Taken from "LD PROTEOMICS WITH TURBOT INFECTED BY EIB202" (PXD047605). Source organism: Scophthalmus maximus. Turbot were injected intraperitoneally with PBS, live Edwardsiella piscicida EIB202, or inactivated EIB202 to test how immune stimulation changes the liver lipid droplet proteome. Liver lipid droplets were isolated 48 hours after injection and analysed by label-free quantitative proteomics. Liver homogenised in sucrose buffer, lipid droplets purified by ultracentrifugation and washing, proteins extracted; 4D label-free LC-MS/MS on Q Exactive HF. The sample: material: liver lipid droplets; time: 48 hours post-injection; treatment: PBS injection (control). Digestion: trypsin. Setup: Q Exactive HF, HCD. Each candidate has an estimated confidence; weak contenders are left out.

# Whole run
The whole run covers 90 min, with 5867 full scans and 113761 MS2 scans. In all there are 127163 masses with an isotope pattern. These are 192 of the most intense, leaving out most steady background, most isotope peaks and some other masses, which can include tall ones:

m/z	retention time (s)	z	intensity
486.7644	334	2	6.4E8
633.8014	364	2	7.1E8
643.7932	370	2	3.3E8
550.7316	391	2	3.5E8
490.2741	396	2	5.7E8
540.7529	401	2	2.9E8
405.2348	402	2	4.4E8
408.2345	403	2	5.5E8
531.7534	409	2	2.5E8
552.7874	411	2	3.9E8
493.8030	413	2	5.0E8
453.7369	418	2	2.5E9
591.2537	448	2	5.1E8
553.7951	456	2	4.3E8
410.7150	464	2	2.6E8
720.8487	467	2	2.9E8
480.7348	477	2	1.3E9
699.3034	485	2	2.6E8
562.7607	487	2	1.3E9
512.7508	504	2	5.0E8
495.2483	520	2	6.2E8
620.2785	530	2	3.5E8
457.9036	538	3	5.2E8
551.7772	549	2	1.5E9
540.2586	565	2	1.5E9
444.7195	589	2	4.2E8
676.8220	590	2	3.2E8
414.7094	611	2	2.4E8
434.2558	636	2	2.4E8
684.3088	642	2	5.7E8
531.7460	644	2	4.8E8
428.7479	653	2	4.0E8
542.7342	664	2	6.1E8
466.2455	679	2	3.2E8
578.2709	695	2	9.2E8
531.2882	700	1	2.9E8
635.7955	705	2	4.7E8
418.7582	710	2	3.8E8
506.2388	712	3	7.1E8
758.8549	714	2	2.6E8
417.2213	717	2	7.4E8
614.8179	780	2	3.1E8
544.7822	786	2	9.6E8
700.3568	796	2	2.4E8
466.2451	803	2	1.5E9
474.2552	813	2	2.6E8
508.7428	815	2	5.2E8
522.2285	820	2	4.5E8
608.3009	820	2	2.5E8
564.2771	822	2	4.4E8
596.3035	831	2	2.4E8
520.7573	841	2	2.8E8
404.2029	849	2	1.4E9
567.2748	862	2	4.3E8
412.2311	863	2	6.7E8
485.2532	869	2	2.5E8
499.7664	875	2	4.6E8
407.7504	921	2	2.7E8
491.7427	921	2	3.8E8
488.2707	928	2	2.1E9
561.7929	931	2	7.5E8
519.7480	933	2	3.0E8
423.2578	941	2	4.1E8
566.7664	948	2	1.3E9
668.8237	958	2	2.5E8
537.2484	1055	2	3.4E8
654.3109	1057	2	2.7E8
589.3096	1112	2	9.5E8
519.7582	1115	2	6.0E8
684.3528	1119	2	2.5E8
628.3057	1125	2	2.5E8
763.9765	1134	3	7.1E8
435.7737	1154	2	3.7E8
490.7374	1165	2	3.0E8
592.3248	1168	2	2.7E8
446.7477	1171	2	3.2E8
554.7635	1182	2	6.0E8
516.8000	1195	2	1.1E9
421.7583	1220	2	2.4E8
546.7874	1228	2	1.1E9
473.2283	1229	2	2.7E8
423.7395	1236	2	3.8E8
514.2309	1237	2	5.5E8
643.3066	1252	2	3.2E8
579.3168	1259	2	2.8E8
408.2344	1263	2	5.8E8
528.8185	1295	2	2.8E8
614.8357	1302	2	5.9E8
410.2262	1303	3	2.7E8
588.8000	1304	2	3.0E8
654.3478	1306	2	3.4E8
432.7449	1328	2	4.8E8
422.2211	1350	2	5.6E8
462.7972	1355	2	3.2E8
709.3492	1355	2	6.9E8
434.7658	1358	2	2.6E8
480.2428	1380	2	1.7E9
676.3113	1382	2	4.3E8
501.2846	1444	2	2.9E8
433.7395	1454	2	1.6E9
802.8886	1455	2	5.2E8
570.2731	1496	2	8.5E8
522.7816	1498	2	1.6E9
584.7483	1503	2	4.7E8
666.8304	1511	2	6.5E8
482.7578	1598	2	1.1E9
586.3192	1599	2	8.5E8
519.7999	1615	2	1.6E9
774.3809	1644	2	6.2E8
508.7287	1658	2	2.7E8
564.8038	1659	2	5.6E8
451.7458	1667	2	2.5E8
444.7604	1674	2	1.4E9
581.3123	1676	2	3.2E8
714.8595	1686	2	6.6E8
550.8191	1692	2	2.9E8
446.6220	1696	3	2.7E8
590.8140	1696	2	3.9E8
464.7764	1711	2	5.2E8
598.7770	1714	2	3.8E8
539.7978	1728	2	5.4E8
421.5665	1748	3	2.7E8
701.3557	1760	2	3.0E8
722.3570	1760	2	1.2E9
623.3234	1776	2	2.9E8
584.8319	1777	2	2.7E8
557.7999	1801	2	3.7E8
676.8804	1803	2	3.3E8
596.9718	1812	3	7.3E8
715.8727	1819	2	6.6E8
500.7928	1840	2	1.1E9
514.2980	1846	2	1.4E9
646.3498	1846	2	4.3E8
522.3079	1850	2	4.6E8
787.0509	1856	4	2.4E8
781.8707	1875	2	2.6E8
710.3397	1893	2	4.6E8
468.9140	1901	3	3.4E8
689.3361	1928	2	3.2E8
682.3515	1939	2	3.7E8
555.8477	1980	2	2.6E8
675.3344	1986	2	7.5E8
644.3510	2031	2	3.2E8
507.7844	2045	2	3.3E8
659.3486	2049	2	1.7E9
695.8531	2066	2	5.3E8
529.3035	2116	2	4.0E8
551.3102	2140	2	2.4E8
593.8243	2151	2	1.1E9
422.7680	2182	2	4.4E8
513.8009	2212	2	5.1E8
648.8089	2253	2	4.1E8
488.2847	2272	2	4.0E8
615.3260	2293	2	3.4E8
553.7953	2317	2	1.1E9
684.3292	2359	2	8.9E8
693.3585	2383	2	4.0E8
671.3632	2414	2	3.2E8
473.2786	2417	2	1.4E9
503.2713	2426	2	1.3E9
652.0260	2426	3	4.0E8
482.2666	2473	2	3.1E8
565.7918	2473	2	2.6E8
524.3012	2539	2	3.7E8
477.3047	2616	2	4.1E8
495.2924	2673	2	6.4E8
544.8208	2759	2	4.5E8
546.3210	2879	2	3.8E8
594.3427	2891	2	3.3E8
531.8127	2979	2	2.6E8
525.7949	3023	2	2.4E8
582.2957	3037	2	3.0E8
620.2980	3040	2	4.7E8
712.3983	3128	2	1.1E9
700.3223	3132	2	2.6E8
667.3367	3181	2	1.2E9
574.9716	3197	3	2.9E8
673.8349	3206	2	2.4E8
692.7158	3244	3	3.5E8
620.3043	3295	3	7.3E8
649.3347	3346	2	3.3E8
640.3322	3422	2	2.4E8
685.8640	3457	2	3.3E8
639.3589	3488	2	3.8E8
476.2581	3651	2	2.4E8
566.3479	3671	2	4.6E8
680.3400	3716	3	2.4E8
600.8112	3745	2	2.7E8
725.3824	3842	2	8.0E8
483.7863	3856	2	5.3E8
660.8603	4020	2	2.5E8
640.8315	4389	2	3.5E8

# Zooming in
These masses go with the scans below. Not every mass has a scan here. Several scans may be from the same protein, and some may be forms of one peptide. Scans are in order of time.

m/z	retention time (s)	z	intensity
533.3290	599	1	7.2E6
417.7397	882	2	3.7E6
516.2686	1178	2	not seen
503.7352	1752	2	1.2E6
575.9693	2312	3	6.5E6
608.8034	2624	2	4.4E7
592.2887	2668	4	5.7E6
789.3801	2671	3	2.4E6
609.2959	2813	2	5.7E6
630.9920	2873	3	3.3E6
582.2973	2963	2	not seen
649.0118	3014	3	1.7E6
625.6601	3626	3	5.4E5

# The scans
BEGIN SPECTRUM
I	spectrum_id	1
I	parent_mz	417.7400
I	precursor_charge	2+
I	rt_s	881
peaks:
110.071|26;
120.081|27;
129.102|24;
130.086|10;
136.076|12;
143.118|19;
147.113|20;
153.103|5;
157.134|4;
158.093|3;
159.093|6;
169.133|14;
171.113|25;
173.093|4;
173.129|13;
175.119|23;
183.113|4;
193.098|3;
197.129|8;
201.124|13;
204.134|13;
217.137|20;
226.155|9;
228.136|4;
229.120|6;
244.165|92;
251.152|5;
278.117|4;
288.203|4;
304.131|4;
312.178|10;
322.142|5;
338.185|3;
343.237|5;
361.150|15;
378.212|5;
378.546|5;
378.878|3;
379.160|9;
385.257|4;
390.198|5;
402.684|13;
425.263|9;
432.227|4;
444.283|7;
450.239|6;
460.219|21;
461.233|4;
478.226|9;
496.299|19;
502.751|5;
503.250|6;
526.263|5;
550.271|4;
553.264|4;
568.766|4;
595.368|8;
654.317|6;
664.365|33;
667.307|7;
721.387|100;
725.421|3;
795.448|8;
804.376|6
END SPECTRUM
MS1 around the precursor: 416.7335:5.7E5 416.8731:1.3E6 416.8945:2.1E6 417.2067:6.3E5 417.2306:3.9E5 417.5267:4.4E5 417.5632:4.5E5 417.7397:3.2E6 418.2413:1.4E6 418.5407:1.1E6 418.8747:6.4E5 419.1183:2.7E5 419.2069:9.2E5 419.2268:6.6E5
Peptide call: LGGYTVPK, 99%
Protein: Putative cytochrome P450 2J6-like (SMAX5B_022502, A0A2U9C4K4)
Peak assignments:
y7: 721.387
y2: 244.165
y6: 664.365
b2: 171.113
y1-H2O: 129.102
y1: 147.113
a2: 143.118
VP-CO internal: 169.133
TV-CO internal: 173.129
TV internal: 201.124
Y immonium: 136.076
y1-NH3: 130.086
GGYT internal: 379.160
y2-H2O: 226.155
VP internal: 197.129
y4: 444.283
b2-H2O: 153.103
y3: 343.237
GYT internal: 322.142
b3: 228.136
GYT-H2O internal: 304.131
TV-H2O internal: 183.113

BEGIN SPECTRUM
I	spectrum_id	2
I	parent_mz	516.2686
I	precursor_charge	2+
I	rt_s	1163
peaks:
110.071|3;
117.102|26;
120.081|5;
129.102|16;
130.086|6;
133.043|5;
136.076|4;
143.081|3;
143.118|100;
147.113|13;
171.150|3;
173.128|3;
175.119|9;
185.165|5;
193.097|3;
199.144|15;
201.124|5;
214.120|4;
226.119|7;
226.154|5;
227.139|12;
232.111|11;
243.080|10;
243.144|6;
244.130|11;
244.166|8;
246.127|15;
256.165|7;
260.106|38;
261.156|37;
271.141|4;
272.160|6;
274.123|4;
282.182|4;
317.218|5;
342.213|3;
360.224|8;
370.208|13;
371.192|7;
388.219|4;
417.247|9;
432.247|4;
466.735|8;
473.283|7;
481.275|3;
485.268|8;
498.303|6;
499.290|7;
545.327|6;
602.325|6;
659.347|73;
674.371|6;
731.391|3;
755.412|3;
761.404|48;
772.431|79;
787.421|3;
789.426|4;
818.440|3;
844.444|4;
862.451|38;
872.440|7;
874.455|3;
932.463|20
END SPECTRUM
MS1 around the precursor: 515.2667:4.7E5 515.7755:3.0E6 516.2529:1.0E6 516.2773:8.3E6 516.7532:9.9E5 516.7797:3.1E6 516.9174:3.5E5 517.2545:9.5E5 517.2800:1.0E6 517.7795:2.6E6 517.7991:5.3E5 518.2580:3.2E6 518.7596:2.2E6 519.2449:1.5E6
Peptide call: VC[+57.0215]LGENLAR, 99%
Protein: Putative cytochrome P450 2J6-like (SMAX5B_022502, A0A2U9C4K4)
Peak assignments:
y7: 772.431
y6: 659.347
b2: 260.106
y8: 932.463
a2: 232.111
y1: 175.119
y8(2+): 466.735
y4: 473.283
y5: 602.325
C(cam) immonium: 133.043
y7-NH3: 755.412
y3-NH3: 342.213

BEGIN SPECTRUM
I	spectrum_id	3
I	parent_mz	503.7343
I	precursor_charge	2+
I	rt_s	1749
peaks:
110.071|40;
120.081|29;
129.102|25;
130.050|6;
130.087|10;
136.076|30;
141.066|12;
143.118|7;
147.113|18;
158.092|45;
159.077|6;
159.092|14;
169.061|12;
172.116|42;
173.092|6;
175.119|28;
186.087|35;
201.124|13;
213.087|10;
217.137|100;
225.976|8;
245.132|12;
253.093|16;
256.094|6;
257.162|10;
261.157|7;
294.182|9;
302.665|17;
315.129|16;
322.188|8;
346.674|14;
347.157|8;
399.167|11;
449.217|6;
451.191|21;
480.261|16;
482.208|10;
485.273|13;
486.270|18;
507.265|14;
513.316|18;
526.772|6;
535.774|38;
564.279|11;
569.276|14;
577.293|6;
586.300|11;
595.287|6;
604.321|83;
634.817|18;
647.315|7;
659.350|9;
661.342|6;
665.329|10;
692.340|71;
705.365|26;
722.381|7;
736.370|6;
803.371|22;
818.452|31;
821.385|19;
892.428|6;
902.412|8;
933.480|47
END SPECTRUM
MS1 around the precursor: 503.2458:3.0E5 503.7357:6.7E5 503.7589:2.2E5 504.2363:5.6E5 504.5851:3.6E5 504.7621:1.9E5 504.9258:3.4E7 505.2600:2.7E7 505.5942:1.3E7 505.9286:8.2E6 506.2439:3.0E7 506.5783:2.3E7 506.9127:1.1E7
Peptide call: NAEPDWFK, 99%
Protein: Erlin-1 (erlin1, A0A8D3DRZ0)
Peak assignments:
y5: 692.340
a2: 158.092
b2: 186.087
F immonium: 120.081
y1-H2O: 129.102
y6-H2O: 803.371
y6: 821.385
y1: 147.113
y3: 480.261
b3: 315.129
y5(2+): 346.674
W immonium: 159.092
b2-NH3: 169.061
PDW internal: 399.167
y1-NH3: 130.087
y2: 294.182
y4: 595.287
y7: 892.428

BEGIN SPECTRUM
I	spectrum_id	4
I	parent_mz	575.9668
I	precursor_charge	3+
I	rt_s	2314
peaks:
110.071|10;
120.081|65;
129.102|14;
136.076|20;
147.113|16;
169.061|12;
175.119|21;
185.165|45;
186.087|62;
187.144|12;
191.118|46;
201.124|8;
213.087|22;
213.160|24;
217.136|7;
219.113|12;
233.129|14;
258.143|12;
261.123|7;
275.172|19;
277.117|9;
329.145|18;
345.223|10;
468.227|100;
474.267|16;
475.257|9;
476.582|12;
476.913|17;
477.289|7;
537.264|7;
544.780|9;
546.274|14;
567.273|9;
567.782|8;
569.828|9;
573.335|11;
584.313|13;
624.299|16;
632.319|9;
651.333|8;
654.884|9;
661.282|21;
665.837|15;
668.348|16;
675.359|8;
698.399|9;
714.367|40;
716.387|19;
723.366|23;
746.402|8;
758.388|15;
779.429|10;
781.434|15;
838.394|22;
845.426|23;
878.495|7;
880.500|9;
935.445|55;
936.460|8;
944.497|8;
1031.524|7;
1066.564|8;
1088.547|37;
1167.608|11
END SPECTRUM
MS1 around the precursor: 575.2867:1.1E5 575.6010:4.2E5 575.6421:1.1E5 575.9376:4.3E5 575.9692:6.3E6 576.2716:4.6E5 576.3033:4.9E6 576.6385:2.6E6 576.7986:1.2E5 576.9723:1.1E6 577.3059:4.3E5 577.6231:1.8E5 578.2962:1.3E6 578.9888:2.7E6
Peptide call: ANLPYTDAVIHEVQR, 99%
Protein: Putative cytochrome P450 2J6-like (SMAX5B_022502, A0A2U9C4K4)
Peak assignments:
b2: 186.087
y12(2+): 714.367
y1: 175.119
Y immonium: 136.076
y12(3+) M+1: 476.913
y5: 668.348
y6: 781.434
y11(2+): 665.837
y10(2+): 584.313
y12(3+): 476.582
b2-NH3: 169.061
y10: 1167.608
H immonium: 110.071
y7: 880.500
LPYT internal: 475.257
y9: 1066.564

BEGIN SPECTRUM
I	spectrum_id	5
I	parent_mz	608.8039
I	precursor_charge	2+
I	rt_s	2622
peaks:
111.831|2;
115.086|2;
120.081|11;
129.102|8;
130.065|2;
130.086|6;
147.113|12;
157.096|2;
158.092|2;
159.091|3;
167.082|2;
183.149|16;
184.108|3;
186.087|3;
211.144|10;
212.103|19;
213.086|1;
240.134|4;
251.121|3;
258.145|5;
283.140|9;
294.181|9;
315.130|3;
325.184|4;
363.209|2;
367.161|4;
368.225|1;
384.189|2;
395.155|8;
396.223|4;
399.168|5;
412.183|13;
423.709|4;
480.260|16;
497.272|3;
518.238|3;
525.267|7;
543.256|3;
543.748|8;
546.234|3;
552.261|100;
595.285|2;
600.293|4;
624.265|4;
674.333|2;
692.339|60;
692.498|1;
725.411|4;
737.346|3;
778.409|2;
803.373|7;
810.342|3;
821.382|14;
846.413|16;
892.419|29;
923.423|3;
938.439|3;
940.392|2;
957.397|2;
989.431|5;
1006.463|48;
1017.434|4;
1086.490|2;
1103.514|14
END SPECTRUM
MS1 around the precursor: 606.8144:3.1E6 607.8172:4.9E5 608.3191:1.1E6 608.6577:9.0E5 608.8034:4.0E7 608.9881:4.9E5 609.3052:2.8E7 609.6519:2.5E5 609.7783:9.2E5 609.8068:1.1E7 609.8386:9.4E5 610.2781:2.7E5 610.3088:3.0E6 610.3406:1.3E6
Against scan 3, the neutral mass is about 210.14 Da heavier. Shared peaks include that scan's y1, y2, y3, y4, y5, y6 and y7. Moved by the same mass: that scan's b2 to 396.223 (b4 here), b3 to 525.267 (b5 here).
Peptide call: LPNAEPDWFK, 99%
Protein: Erlin-1 (erlin1, A0A8D3DRZ0)
Peak assignments:
y9(2+): 552.261
y5: 692.339
y8: 1006.463
y7: 892.419
PN internal: 212.103
a2: 183.149
y3: 480.260
y9: 1103.514
y6: 821.382
PNAE internal: 412.183
y1: 147.113
F immonium: 120.081
b2: 211.144
PNA internal: 283.140
y2: 294.181
y1-H2O: 129.102
y9-NH3(2+): 543.748
b5: 525.267
y6-H2O: 803.373
y1-NH3: 130.086
PDW internal: 399.168
y8-NH3: 989.431
b4: 396.223
PNAEPD internal: 624.265
prec-NH3(2+): 600.293
b3: 325.184
b7: 737.346
W immonium: 159.091
PN-CO internal: 184.108
PDWF internal: 546.234
NA internal: 186.087
a5: 497.272
y9-H2O(2+): 543.256
b8: 923.423
NAE internal: 315.130
y4: 595.285
NA-CO internal: 158.092
y5-H2O: 674.333
y9-NH3: 1086.490
PD internal: 213.086

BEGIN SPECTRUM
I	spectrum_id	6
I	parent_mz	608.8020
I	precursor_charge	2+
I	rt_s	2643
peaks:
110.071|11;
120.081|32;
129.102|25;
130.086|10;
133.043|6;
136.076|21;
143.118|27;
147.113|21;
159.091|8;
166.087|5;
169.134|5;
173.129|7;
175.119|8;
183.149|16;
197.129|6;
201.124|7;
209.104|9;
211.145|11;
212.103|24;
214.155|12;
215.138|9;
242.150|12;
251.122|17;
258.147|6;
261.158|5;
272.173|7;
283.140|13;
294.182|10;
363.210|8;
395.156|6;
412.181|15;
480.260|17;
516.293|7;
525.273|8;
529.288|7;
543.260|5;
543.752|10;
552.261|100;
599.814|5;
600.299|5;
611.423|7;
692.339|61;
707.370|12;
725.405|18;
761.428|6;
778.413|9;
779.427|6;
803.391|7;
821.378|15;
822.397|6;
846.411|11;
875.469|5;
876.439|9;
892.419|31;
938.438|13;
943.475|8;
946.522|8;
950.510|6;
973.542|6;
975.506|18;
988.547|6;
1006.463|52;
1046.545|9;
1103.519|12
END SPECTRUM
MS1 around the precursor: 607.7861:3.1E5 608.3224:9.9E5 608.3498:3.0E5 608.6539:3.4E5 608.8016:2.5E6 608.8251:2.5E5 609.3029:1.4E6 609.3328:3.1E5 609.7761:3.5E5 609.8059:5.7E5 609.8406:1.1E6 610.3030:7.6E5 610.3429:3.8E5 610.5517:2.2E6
Same precursor as scan 5 and at about the same time. The peaks in common include scan 5's y2, y3, y5, y6, y7, y8, y9 and y9(2+).
Peptide call: LPNAEPDWFK, 99%
Protein: Erlin-1 (erlin1, A0A8D3DRZ0)
Peak assignments:
y9(2+): 552.261
y5: 692.339
y8: 1006.463
F immonium: 120.081
y7: 892.419
y1-H2O: 129.102
PN internal: 212.103
y1: 147.113
y3: 480.260
a2: 183.149
PNAE internal: 412.181
y6: 821.378
PNA internal: 283.140
y9: 1103.519
b2: 211.145
y1-NH3: 130.086
y2: 294.182
y9-NH3(2+): 543.752
W immonium: 159.091
b5: 525.273
y9-H2O(2+): 543.260

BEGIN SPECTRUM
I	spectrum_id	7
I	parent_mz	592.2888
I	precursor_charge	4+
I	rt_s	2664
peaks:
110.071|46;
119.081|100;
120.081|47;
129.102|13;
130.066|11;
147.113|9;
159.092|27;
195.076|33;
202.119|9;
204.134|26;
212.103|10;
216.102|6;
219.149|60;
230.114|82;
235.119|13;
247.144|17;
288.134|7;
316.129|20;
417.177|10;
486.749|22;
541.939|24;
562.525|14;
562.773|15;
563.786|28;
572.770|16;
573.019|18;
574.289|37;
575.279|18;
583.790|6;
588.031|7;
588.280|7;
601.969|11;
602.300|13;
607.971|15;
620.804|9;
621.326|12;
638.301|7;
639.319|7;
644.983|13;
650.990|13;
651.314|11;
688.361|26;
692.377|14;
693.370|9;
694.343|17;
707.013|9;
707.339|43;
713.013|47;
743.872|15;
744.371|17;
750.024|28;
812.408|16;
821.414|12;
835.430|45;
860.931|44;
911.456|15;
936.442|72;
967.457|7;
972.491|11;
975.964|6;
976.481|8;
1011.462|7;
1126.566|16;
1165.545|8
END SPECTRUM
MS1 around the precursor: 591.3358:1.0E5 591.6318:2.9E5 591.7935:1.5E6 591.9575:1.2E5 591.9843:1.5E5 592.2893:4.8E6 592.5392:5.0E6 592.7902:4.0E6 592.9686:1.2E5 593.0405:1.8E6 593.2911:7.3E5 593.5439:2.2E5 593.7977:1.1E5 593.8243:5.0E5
Peptide call: TQWETPHVFNPGHFLNQEGK, 99%
Protein: Putative cytochrome P450 2J6-like (SMAX5B_022502, A0A2U9C4K4)
Peak assignments:
b2: 230.114
VF-CO internal: 219.149
F immonium: 120.081
y18(3+): 713.013
H immonium: 110.071
y7: 835.430
y15(2+): 860.931
y15(3+): 574.289
y10(2+): 563.786
W immonium: 159.092
y6: 688.361
y2: 204.134
y14(3+): 541.939
y8(2+): 486.749
WE internal: 316.129
y5: 575.279
y12(2+): 694.343
y13(2+) M+1: 744.371
VF internal: 247.144
y14(2+): 812.408
y10: 1126.566
y13(2+): 743.872
y16(3+): 607.971
y16(2+): 911.456
y1-H2O: 129.102
y17(3+): 650.990
PH internal: 235.119
y8: 972.491
b2-H2O: 212.103
WET internal: 417.177
y1: 147.113
a2: 202.119
y11(2+): 620.804
WE-CO internal: 288.134
y17-NH3(2+): 967.457
prec-NH3(4+): 588.031
prec-NH3(4+) M+1: 588.280

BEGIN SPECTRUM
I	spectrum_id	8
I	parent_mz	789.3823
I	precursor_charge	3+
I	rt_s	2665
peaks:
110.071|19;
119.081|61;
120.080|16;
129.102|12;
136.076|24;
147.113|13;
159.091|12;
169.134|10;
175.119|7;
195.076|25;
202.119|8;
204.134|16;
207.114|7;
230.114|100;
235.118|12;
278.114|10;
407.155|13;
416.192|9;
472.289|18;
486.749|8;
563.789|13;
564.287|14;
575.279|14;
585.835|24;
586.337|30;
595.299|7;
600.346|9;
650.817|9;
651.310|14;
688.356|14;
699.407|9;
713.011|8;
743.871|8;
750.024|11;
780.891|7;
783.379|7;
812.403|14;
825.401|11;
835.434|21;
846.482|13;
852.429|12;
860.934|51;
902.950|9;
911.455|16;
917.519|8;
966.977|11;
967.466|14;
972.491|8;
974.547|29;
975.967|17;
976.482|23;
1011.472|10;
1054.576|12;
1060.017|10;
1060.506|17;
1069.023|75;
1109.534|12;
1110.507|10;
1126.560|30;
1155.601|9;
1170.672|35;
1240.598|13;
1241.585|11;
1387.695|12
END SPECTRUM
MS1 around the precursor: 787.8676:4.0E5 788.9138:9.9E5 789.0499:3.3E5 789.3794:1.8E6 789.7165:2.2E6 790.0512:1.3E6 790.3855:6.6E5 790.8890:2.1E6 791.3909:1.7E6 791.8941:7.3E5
The same neutral mass as scan 7, at another charge and at about the same time. The peaks in common include that scan's y8(2+), y10, y10(2+), y13(2+), y14(2+), y15(2+), y16(2+) and y18(3+).
Peptide call: TQWETPHVFNPGHFLNQEGK, 99%
Protein: Putative cytochrome P450 2J6-like (SMAX5B_022502, A0A2U9C4K4)
Peak assignments:
b2: 230.114
y18(2+): 1069.023
y15(2+): 860.934
y10: 1126.560
y7: 835.434
H immonium: 110.071
y18-NH3(2+): 1060.506
y17(2+): 975.967
y2: 204.134
y16(2+): 911.455
F immonium: 120.080
y17-NH3(2+): 967.466
y5: 575.279
y14(2+): 812.403
y6: 688.356
y10(2+) M+1: 564.287
y10(2+): 563.789
y1: 147.113
b10: 1240.598
W immonium: 159.091
y12: 1387.695
y1-H2O: 129.102
y10-NH3: 1109.534
PH internal: 235.118
y15-NH3(2+): 852.429
y17-H2O(2+): 966.977
b19(2+): 1110.507
y18-H2O(2+): 1060.017
y16-NH3(2+): 902.950
b3: 416.192
y8(2+): 486.749
y8: 972.491
y18(3+): 713.011
a2: 202.119
y13(2+): 743.871
prec-H2O(3+): 783.379
PHVFN internal: 595.299

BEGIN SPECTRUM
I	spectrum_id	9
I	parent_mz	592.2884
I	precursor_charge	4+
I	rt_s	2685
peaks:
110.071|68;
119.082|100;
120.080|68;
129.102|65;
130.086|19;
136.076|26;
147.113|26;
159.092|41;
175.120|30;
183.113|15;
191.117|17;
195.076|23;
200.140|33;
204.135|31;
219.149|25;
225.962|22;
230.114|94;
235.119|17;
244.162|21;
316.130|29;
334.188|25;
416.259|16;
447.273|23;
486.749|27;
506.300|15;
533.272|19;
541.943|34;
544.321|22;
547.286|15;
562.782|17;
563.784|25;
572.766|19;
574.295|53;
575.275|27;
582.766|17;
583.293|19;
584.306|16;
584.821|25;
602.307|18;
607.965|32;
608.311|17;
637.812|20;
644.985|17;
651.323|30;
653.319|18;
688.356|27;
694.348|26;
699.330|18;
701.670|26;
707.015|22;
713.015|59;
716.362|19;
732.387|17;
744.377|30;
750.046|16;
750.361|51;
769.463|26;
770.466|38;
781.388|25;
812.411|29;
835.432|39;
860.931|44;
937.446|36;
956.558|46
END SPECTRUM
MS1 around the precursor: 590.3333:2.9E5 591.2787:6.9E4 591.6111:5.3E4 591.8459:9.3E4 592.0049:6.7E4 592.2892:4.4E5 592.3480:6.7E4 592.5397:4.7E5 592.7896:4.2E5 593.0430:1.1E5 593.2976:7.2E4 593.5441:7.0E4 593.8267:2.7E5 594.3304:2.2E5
Same neutral mass as scan 8, at another charge and at about the same time. Shared peaks include that scan's y5, y6, y7, y8(2+), y10(2+), y14(2+), y15(2+) and y18(3+).
Peptide call: TQWETPHVFNPGHFLNQEGK, 99%
Protein: Putative cytochrome P450 2J6-like (SMAX5B_022502, A0A2U9C4K4)
Peak assignments:
b2: 230.114
H immonium: 110.071
F immonium: 120.080
y1-H2O: 129.102
y18(3+): 713.015
y15(3+): 574.295
y15(2+): 860.931
W immonium: 159.092
y7: 835.432
y14(3+): 541.943
y16(3+): 607.965
y2: 204.135
y14(2+): 812.411
y6: 688.356
y5: 575.275
y8(2+): 486.749
y12(2+): 694.348
y1: 147.113
y10(2+): 563.784
PHV internal: 334.188
y1-NH3: 130.086

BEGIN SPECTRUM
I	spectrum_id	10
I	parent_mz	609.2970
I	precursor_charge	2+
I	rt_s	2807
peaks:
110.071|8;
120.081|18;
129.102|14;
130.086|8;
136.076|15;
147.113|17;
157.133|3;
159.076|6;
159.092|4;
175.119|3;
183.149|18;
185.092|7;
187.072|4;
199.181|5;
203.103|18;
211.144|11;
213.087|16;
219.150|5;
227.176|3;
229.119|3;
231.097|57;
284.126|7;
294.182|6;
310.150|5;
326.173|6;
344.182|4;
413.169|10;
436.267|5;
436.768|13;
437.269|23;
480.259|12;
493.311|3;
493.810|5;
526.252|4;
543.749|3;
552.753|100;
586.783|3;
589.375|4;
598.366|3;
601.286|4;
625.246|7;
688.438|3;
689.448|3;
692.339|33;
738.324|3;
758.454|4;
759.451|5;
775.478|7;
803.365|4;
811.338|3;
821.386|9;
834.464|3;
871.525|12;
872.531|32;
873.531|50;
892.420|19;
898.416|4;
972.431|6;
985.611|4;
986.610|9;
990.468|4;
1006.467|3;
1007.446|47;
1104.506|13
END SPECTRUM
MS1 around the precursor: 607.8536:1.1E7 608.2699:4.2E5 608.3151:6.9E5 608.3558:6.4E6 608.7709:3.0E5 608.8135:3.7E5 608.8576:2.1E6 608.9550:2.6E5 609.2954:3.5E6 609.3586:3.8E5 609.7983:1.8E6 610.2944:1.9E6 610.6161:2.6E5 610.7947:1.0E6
Relative to scan 5, this peptide measures about 0.99 Da heavier. Recurring here: that scan's b2, y1, y2, y3, y5, y6 and y7. Moved by the same mass: scan 5's b3 to 326.173, b5 to 526.252, b7 to 738.324, y8 to 1007.446, y9 to 1104.506.
Peptide call: LPN[+0.9840]AEPDWFK, 99%
Protein: Erlin-1 (erlin1, A0A8D3DRZ0)
Peak assignments:
y9(2+): 552.753
y8: 1007.446
y5: 692.339
y7: 892.420
a2: 183.149
F immonium: 120.081
y1: 147.113
PN[+0.9840] internal: 213.087
y1-H2O: 129.102
y9: 1104.506
y3: 480.259
b2: 211.144
PN[+0.9840]AE internal: 413.169
y6: 821.386
y1-NH3: 130.086
PN[+0.9840]AEPD internal: 625.246
PN[+0.9840]A internal: 284.126
PN[+0.9840]-CO internal: 185.092
N[+0.9840]A-CO internal: 159.076
b3: 326.173
y2: 294.182
y6-H2O: 803.365
N[+0.9840]A internal: 187.072
W immonium: 159.092
b5: 526.252
y9-H2O(2+): 543.749
b7: 738.324

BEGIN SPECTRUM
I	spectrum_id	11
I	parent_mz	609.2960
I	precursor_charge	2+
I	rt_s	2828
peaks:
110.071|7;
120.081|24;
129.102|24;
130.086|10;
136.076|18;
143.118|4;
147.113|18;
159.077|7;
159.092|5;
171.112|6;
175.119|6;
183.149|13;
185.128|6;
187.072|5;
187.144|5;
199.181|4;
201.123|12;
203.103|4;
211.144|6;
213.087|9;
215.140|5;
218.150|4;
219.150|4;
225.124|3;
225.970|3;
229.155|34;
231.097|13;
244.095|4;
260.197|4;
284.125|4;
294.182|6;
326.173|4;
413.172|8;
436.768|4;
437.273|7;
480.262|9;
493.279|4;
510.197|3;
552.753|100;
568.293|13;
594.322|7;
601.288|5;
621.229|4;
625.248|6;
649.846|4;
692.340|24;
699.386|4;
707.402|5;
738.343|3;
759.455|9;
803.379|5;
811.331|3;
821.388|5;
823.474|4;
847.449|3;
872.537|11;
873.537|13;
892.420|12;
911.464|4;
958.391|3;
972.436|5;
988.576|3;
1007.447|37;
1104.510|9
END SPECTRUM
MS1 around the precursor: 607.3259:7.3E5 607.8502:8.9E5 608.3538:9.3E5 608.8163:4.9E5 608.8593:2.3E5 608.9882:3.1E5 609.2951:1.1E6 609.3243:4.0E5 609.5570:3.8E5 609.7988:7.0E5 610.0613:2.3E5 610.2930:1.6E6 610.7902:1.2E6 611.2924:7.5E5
The same precursor as scan 10 and at about the same time. Shared peaks include that scan's y2, y3, y5, y6, y7, y8, y9 and y9(2+).
Peptide call: LPN[+0.9840]AEPDWFK, 99%
Protein: Erlin-1 (erlin1, A0A8D3DRZ0)
Peak assignments:
y9(2+): 552.753
y8: 1007.447
F immonium: 120.081
y1-H2O: 129.102
y5: 692.340
y1: 147.113
a2: 183.149
y7: 892.420
y1-NH3: 130.086
y3: 480.262
PN[+0.9840] internal: 213.087
y9: 1104.510
N[+0.9840]A-CO internal: 159.077
b2: 211.144
y2: 294.182
PN[+0.9840]AEPD internal: 625.248
N[+0.9840]A internal: 187.072
y6: 821.388
W immonium: 159.092
y6-H2O: 803.379
PN[+0.9840]A internal: 284.125
b3: 326.173

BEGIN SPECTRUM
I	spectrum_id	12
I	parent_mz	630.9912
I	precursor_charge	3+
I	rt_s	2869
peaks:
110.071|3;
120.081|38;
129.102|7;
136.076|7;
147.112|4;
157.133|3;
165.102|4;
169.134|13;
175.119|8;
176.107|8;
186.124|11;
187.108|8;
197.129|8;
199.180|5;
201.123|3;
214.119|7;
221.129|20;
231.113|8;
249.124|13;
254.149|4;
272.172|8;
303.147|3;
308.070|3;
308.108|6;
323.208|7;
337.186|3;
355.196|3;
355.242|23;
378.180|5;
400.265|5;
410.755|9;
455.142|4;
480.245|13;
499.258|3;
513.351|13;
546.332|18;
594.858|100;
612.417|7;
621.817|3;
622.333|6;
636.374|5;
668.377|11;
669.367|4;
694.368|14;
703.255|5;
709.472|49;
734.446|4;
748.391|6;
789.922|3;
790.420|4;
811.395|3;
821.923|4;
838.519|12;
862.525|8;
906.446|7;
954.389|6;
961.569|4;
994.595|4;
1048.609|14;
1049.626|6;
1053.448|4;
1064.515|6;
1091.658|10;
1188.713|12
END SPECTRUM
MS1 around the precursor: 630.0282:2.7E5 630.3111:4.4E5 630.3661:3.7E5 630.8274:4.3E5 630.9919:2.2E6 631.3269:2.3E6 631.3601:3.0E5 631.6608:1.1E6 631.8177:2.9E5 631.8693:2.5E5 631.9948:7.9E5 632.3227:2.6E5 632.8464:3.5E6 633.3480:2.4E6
Peptide call: FTFC[+57.0215]M[+15.9949]PPGVEPVLKPR, 99%
Protein: Putative cytochrome P450 2J6-like (SMAX5B_022502, A0A2U9C4K4)
Peak assignments:
y11(2+): 594.858
y6: 709.472
F immonium: 120.081
y6(2+): 355.242
a2: 221.129
y10(2+): 546.332
y4: 513.351
PPGVE internal: 480.245
b2: 249.124
PV-CO internal: 169.134
y11: 1188.713
y7: 838.519
y12(2+): 668.377
y10: 1091.658
y7-H2O(2+): 410.755
PV internal: 197.129
y1: 175.119
b2-H2O: 231.113
y2: 272.172
y5: 612.417
FC[+57.0215] internal: 308.108
y13(2+): 748.391
b8: 954.389
b5: 703.255
y3: 400.265
b3-H2O: 378.180
y12-CH4SO(2+): 636.374
y14(2+): 821.923
PGV internal: 254.149
FC[+57.0215]M[+15.9949] internal: 455.142
y14-CH4SO(2+) M+1: 790.420
b9: 1053.448
y9: 994.595
y14-CH4SO(2+): 789.922

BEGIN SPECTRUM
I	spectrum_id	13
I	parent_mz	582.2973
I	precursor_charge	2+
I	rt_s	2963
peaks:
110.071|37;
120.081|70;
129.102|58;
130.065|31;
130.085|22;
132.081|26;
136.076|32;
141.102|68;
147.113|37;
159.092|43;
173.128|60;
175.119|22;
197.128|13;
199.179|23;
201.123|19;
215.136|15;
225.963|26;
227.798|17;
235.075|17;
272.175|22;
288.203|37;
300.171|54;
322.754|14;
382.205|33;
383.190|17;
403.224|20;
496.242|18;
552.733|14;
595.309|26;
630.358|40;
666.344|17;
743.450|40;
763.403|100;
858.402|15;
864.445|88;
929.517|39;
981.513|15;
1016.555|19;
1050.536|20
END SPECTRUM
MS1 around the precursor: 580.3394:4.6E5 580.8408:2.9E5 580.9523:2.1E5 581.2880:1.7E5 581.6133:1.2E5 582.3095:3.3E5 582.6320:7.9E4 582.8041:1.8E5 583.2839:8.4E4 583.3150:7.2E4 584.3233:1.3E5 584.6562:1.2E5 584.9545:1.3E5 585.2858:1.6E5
Peptide call: M[+15.9949]SWLQVDLR, 99%
Protein: Putative coagulation factor VIII-like (SMAX5B_009357, A0A2U9C609)
Peak assignments:
W immonium: 159.092
y6: 743.450
y5: 630.358
y7: 929.517
y2: 288.203
y1: 175.119
y3: 403.224
y8: 1016.555
b2: 235.075

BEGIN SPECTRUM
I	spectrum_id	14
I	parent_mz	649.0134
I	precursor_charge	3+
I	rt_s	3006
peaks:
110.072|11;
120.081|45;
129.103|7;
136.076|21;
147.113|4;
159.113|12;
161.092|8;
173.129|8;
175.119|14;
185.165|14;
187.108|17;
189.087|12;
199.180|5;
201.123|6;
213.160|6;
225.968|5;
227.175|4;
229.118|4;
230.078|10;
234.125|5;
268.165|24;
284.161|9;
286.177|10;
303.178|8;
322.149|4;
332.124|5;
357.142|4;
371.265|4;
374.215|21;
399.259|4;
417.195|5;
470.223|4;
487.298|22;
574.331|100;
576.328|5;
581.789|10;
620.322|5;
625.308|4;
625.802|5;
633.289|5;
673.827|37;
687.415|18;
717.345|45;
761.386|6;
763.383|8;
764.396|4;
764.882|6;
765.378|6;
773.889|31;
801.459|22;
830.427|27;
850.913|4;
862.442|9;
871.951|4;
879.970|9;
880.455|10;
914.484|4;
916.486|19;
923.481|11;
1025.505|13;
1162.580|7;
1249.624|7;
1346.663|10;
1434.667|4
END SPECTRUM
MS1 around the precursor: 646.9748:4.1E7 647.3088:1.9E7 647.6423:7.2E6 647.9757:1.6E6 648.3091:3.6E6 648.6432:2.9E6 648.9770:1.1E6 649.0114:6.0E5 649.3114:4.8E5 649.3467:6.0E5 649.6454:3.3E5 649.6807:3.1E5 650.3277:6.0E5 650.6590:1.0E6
Peptide call: VSVILSPSHYEIC[+57.0215]ATLR, 99%
Protein: Putative cytochrome P450 2J6-like (SMAX5B_022502, A0A2U9C4K4)
Peak assignments:
y12(2+): 717.345
y11(2+): 673.827
y13(2+): 773.889
y14(2+): 830.427
b3-H2O: 268.165
Y immonium: 136.076
b2: 187.108
y1: 175.119
VI-CO internal: 185.165
y8: 1025.505
a2: 159.113
y16(2+): 923.481
H immonium: 110.072
y9(2+): 581.789
y11: 1346.663
b3: 286.177
y15(2+): 879.970
y7: 862.442
LS-CO internal: 173.129
y10: 1249.624
y9: 1162.580
y13-NH3(2+): 765.378
VI internal: 213.160
LS internal: 201.123
y13-H2O(2+): 764.882
y5: 620.322
IL-CO internal: 199.180
y16-H2O(2+): 914.484
a4: 371.265
IL internal: 227.175
b4: 399.259
PSH internal: 322.149
y10(2+): 625.308

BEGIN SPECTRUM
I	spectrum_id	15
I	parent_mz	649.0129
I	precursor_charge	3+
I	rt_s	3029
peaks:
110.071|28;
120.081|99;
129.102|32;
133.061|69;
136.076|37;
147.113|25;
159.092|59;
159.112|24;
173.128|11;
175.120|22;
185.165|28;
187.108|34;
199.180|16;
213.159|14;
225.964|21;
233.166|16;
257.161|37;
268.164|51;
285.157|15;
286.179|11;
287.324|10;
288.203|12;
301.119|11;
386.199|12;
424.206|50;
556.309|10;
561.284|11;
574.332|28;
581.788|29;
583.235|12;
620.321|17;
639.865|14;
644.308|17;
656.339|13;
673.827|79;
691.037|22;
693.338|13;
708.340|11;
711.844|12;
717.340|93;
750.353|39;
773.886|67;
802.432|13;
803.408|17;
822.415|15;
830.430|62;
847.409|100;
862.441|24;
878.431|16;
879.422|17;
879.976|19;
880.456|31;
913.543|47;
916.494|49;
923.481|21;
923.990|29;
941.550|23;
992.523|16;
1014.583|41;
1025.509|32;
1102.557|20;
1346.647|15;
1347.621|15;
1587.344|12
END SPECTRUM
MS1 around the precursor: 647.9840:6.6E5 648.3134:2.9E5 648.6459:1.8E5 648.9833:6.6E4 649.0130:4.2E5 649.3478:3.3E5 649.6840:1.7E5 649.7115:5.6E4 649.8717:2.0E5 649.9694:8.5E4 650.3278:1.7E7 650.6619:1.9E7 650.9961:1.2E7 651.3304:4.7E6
Same precursor as scan 14 and at about the same time. Recurring here: that scan's y9(2+), y11, y11(2+), y12(2+), y13(2+), y14(2+), y15(2+) and y16(2+).
Peptide call: VSVILSPSHYEIC[+57.0215]ATLR, 99%
Protein: Putative cytochrome P450 2J6-like (SMAX5B_022502, A0A2U9C4K4)
Peak assignments:
y12(2+): 717.340
y11(2+): 673.827
y13(2+): 773.886
y14(2+): 830.430
b3-H2O: 268.164
Y immonium: 136.076
b2: 187.108
y8: 1025.509
y9(2+): 581.788
y16(2+) M+1: 923.990
H immonium: 110.071
y7: 862.441
a2: 159.112
y1: 175.120
y16(2+): 923.481
y15(2+): 879.976
y5: 620.321
y11: 1346.647
y2: 288.203
y12-H2O(2+): 708.340
b3: 286.179

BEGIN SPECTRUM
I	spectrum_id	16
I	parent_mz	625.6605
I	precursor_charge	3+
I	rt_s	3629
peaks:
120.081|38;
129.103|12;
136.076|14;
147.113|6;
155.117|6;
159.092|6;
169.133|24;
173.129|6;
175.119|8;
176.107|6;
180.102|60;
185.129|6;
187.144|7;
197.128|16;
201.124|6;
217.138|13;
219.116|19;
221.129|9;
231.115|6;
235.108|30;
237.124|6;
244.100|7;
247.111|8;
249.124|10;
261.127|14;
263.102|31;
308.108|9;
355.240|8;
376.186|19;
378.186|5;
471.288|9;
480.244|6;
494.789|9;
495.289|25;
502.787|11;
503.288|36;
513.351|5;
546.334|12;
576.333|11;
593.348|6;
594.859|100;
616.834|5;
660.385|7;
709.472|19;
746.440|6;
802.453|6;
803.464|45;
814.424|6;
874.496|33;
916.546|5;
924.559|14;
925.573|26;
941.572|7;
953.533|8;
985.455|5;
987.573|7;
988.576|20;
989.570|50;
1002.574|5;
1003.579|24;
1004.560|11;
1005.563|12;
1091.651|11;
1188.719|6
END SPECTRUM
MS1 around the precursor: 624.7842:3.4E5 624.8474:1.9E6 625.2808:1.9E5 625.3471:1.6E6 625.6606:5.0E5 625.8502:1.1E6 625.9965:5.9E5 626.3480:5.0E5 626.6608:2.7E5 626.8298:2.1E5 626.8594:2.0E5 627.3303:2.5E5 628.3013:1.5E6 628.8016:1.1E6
Relative to scan 12, the neutral mass is about 15.99 Da lighter. Recurring here: that scan's y1, y4, y6, y6(2+), y10, y10(2+), y11 and y11(2+). Moved by the same mass, divided by the ion's charge: scan 12's y12(2+) to 660.385.
Peptide call: FTFC[+57.0215]MPPGVEPVLKPR, 90%
Protein: Putative cytochrome P450 2J6-like (SMAX5B_022502, A0A2U9C4K4)
Peak assignments:
y11(2+): 594.859
F immonium: 120.081
y6: 709.472
y10(2+): 546.334
y10: 1091.651
b2: 249.124
a2: 221.129
y6(2+): 355.240
y1: 175.119
y12(2+): 660.385
y11: 1188.719
PPGVE internal: 480.244
b2-H2O: 231.115
y4: 513.351
b3-H2O: 378.186

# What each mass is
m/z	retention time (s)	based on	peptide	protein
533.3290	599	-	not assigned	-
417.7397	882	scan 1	LGGYTVPK	Putative cytochrome P450 2J6-like (A0A2U9C4K4)
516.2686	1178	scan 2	VC[+57.0215]LGENLAR	Putative cytochrome P450 2J6-like (A0A2U9C4K4)
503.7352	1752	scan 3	NAEPDWFK	erlin1
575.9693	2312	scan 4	ANLPYTDAVIHEVQR	Putative cytochrome P450 2J6-like (A0A2U9C4K4)
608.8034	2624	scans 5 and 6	LPNAEPDWFK	erlin1
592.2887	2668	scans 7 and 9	TQWETPHVFNPGHFLNQEGK	Putative cytochrome P450 2J6-like (A0A2U9C4K4)
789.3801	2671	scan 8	TQWETPHVFNPGHFLNQEGK	Putative cytochrome P450 2J6-like (A0A2U9C4K4)
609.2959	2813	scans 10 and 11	LPN[+0.9840]AEPDWFK	erlin1
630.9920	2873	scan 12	FTFC[+57.0215]M[+15.9949]PPGVEPVLKPR	Putative cytochrome P450 2J6-like (A0A2U9C4K4)
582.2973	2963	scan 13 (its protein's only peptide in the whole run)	M[+15.9949]SWLQVDLR	Putative coagulation factor VIII-like (A0A2U9C609) (rests on one peptide)
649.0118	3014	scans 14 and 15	VSVILSPSHYEIC[+57.0215]ATLR	Putative cytochrome P450 2J6-like (A0A2U9C4K4)
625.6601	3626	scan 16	FTFC[+57.0215]MPPGVEPVLKPR	Putative cytochrome P450 2J6-like (A0A2U9C4K4)

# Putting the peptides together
- Scans 1, 2, 4, 7, 8, 9, 12, 14, 15 and 16: 6 peptides of Putative cytochrome P450 2J6-like (SMAX5B_022502, A0A2U9C4K4). These scans cover residues 359-373, 392-399, 415-434, 450-458 and 472-504 of its 504 residues.
- Scans 3, 5, 6, 10 and 11: 2 peptides of Erlin-1 (erlin1, A0A8D3DRZ0). These scans cover residues 325-334 of its 340 residues.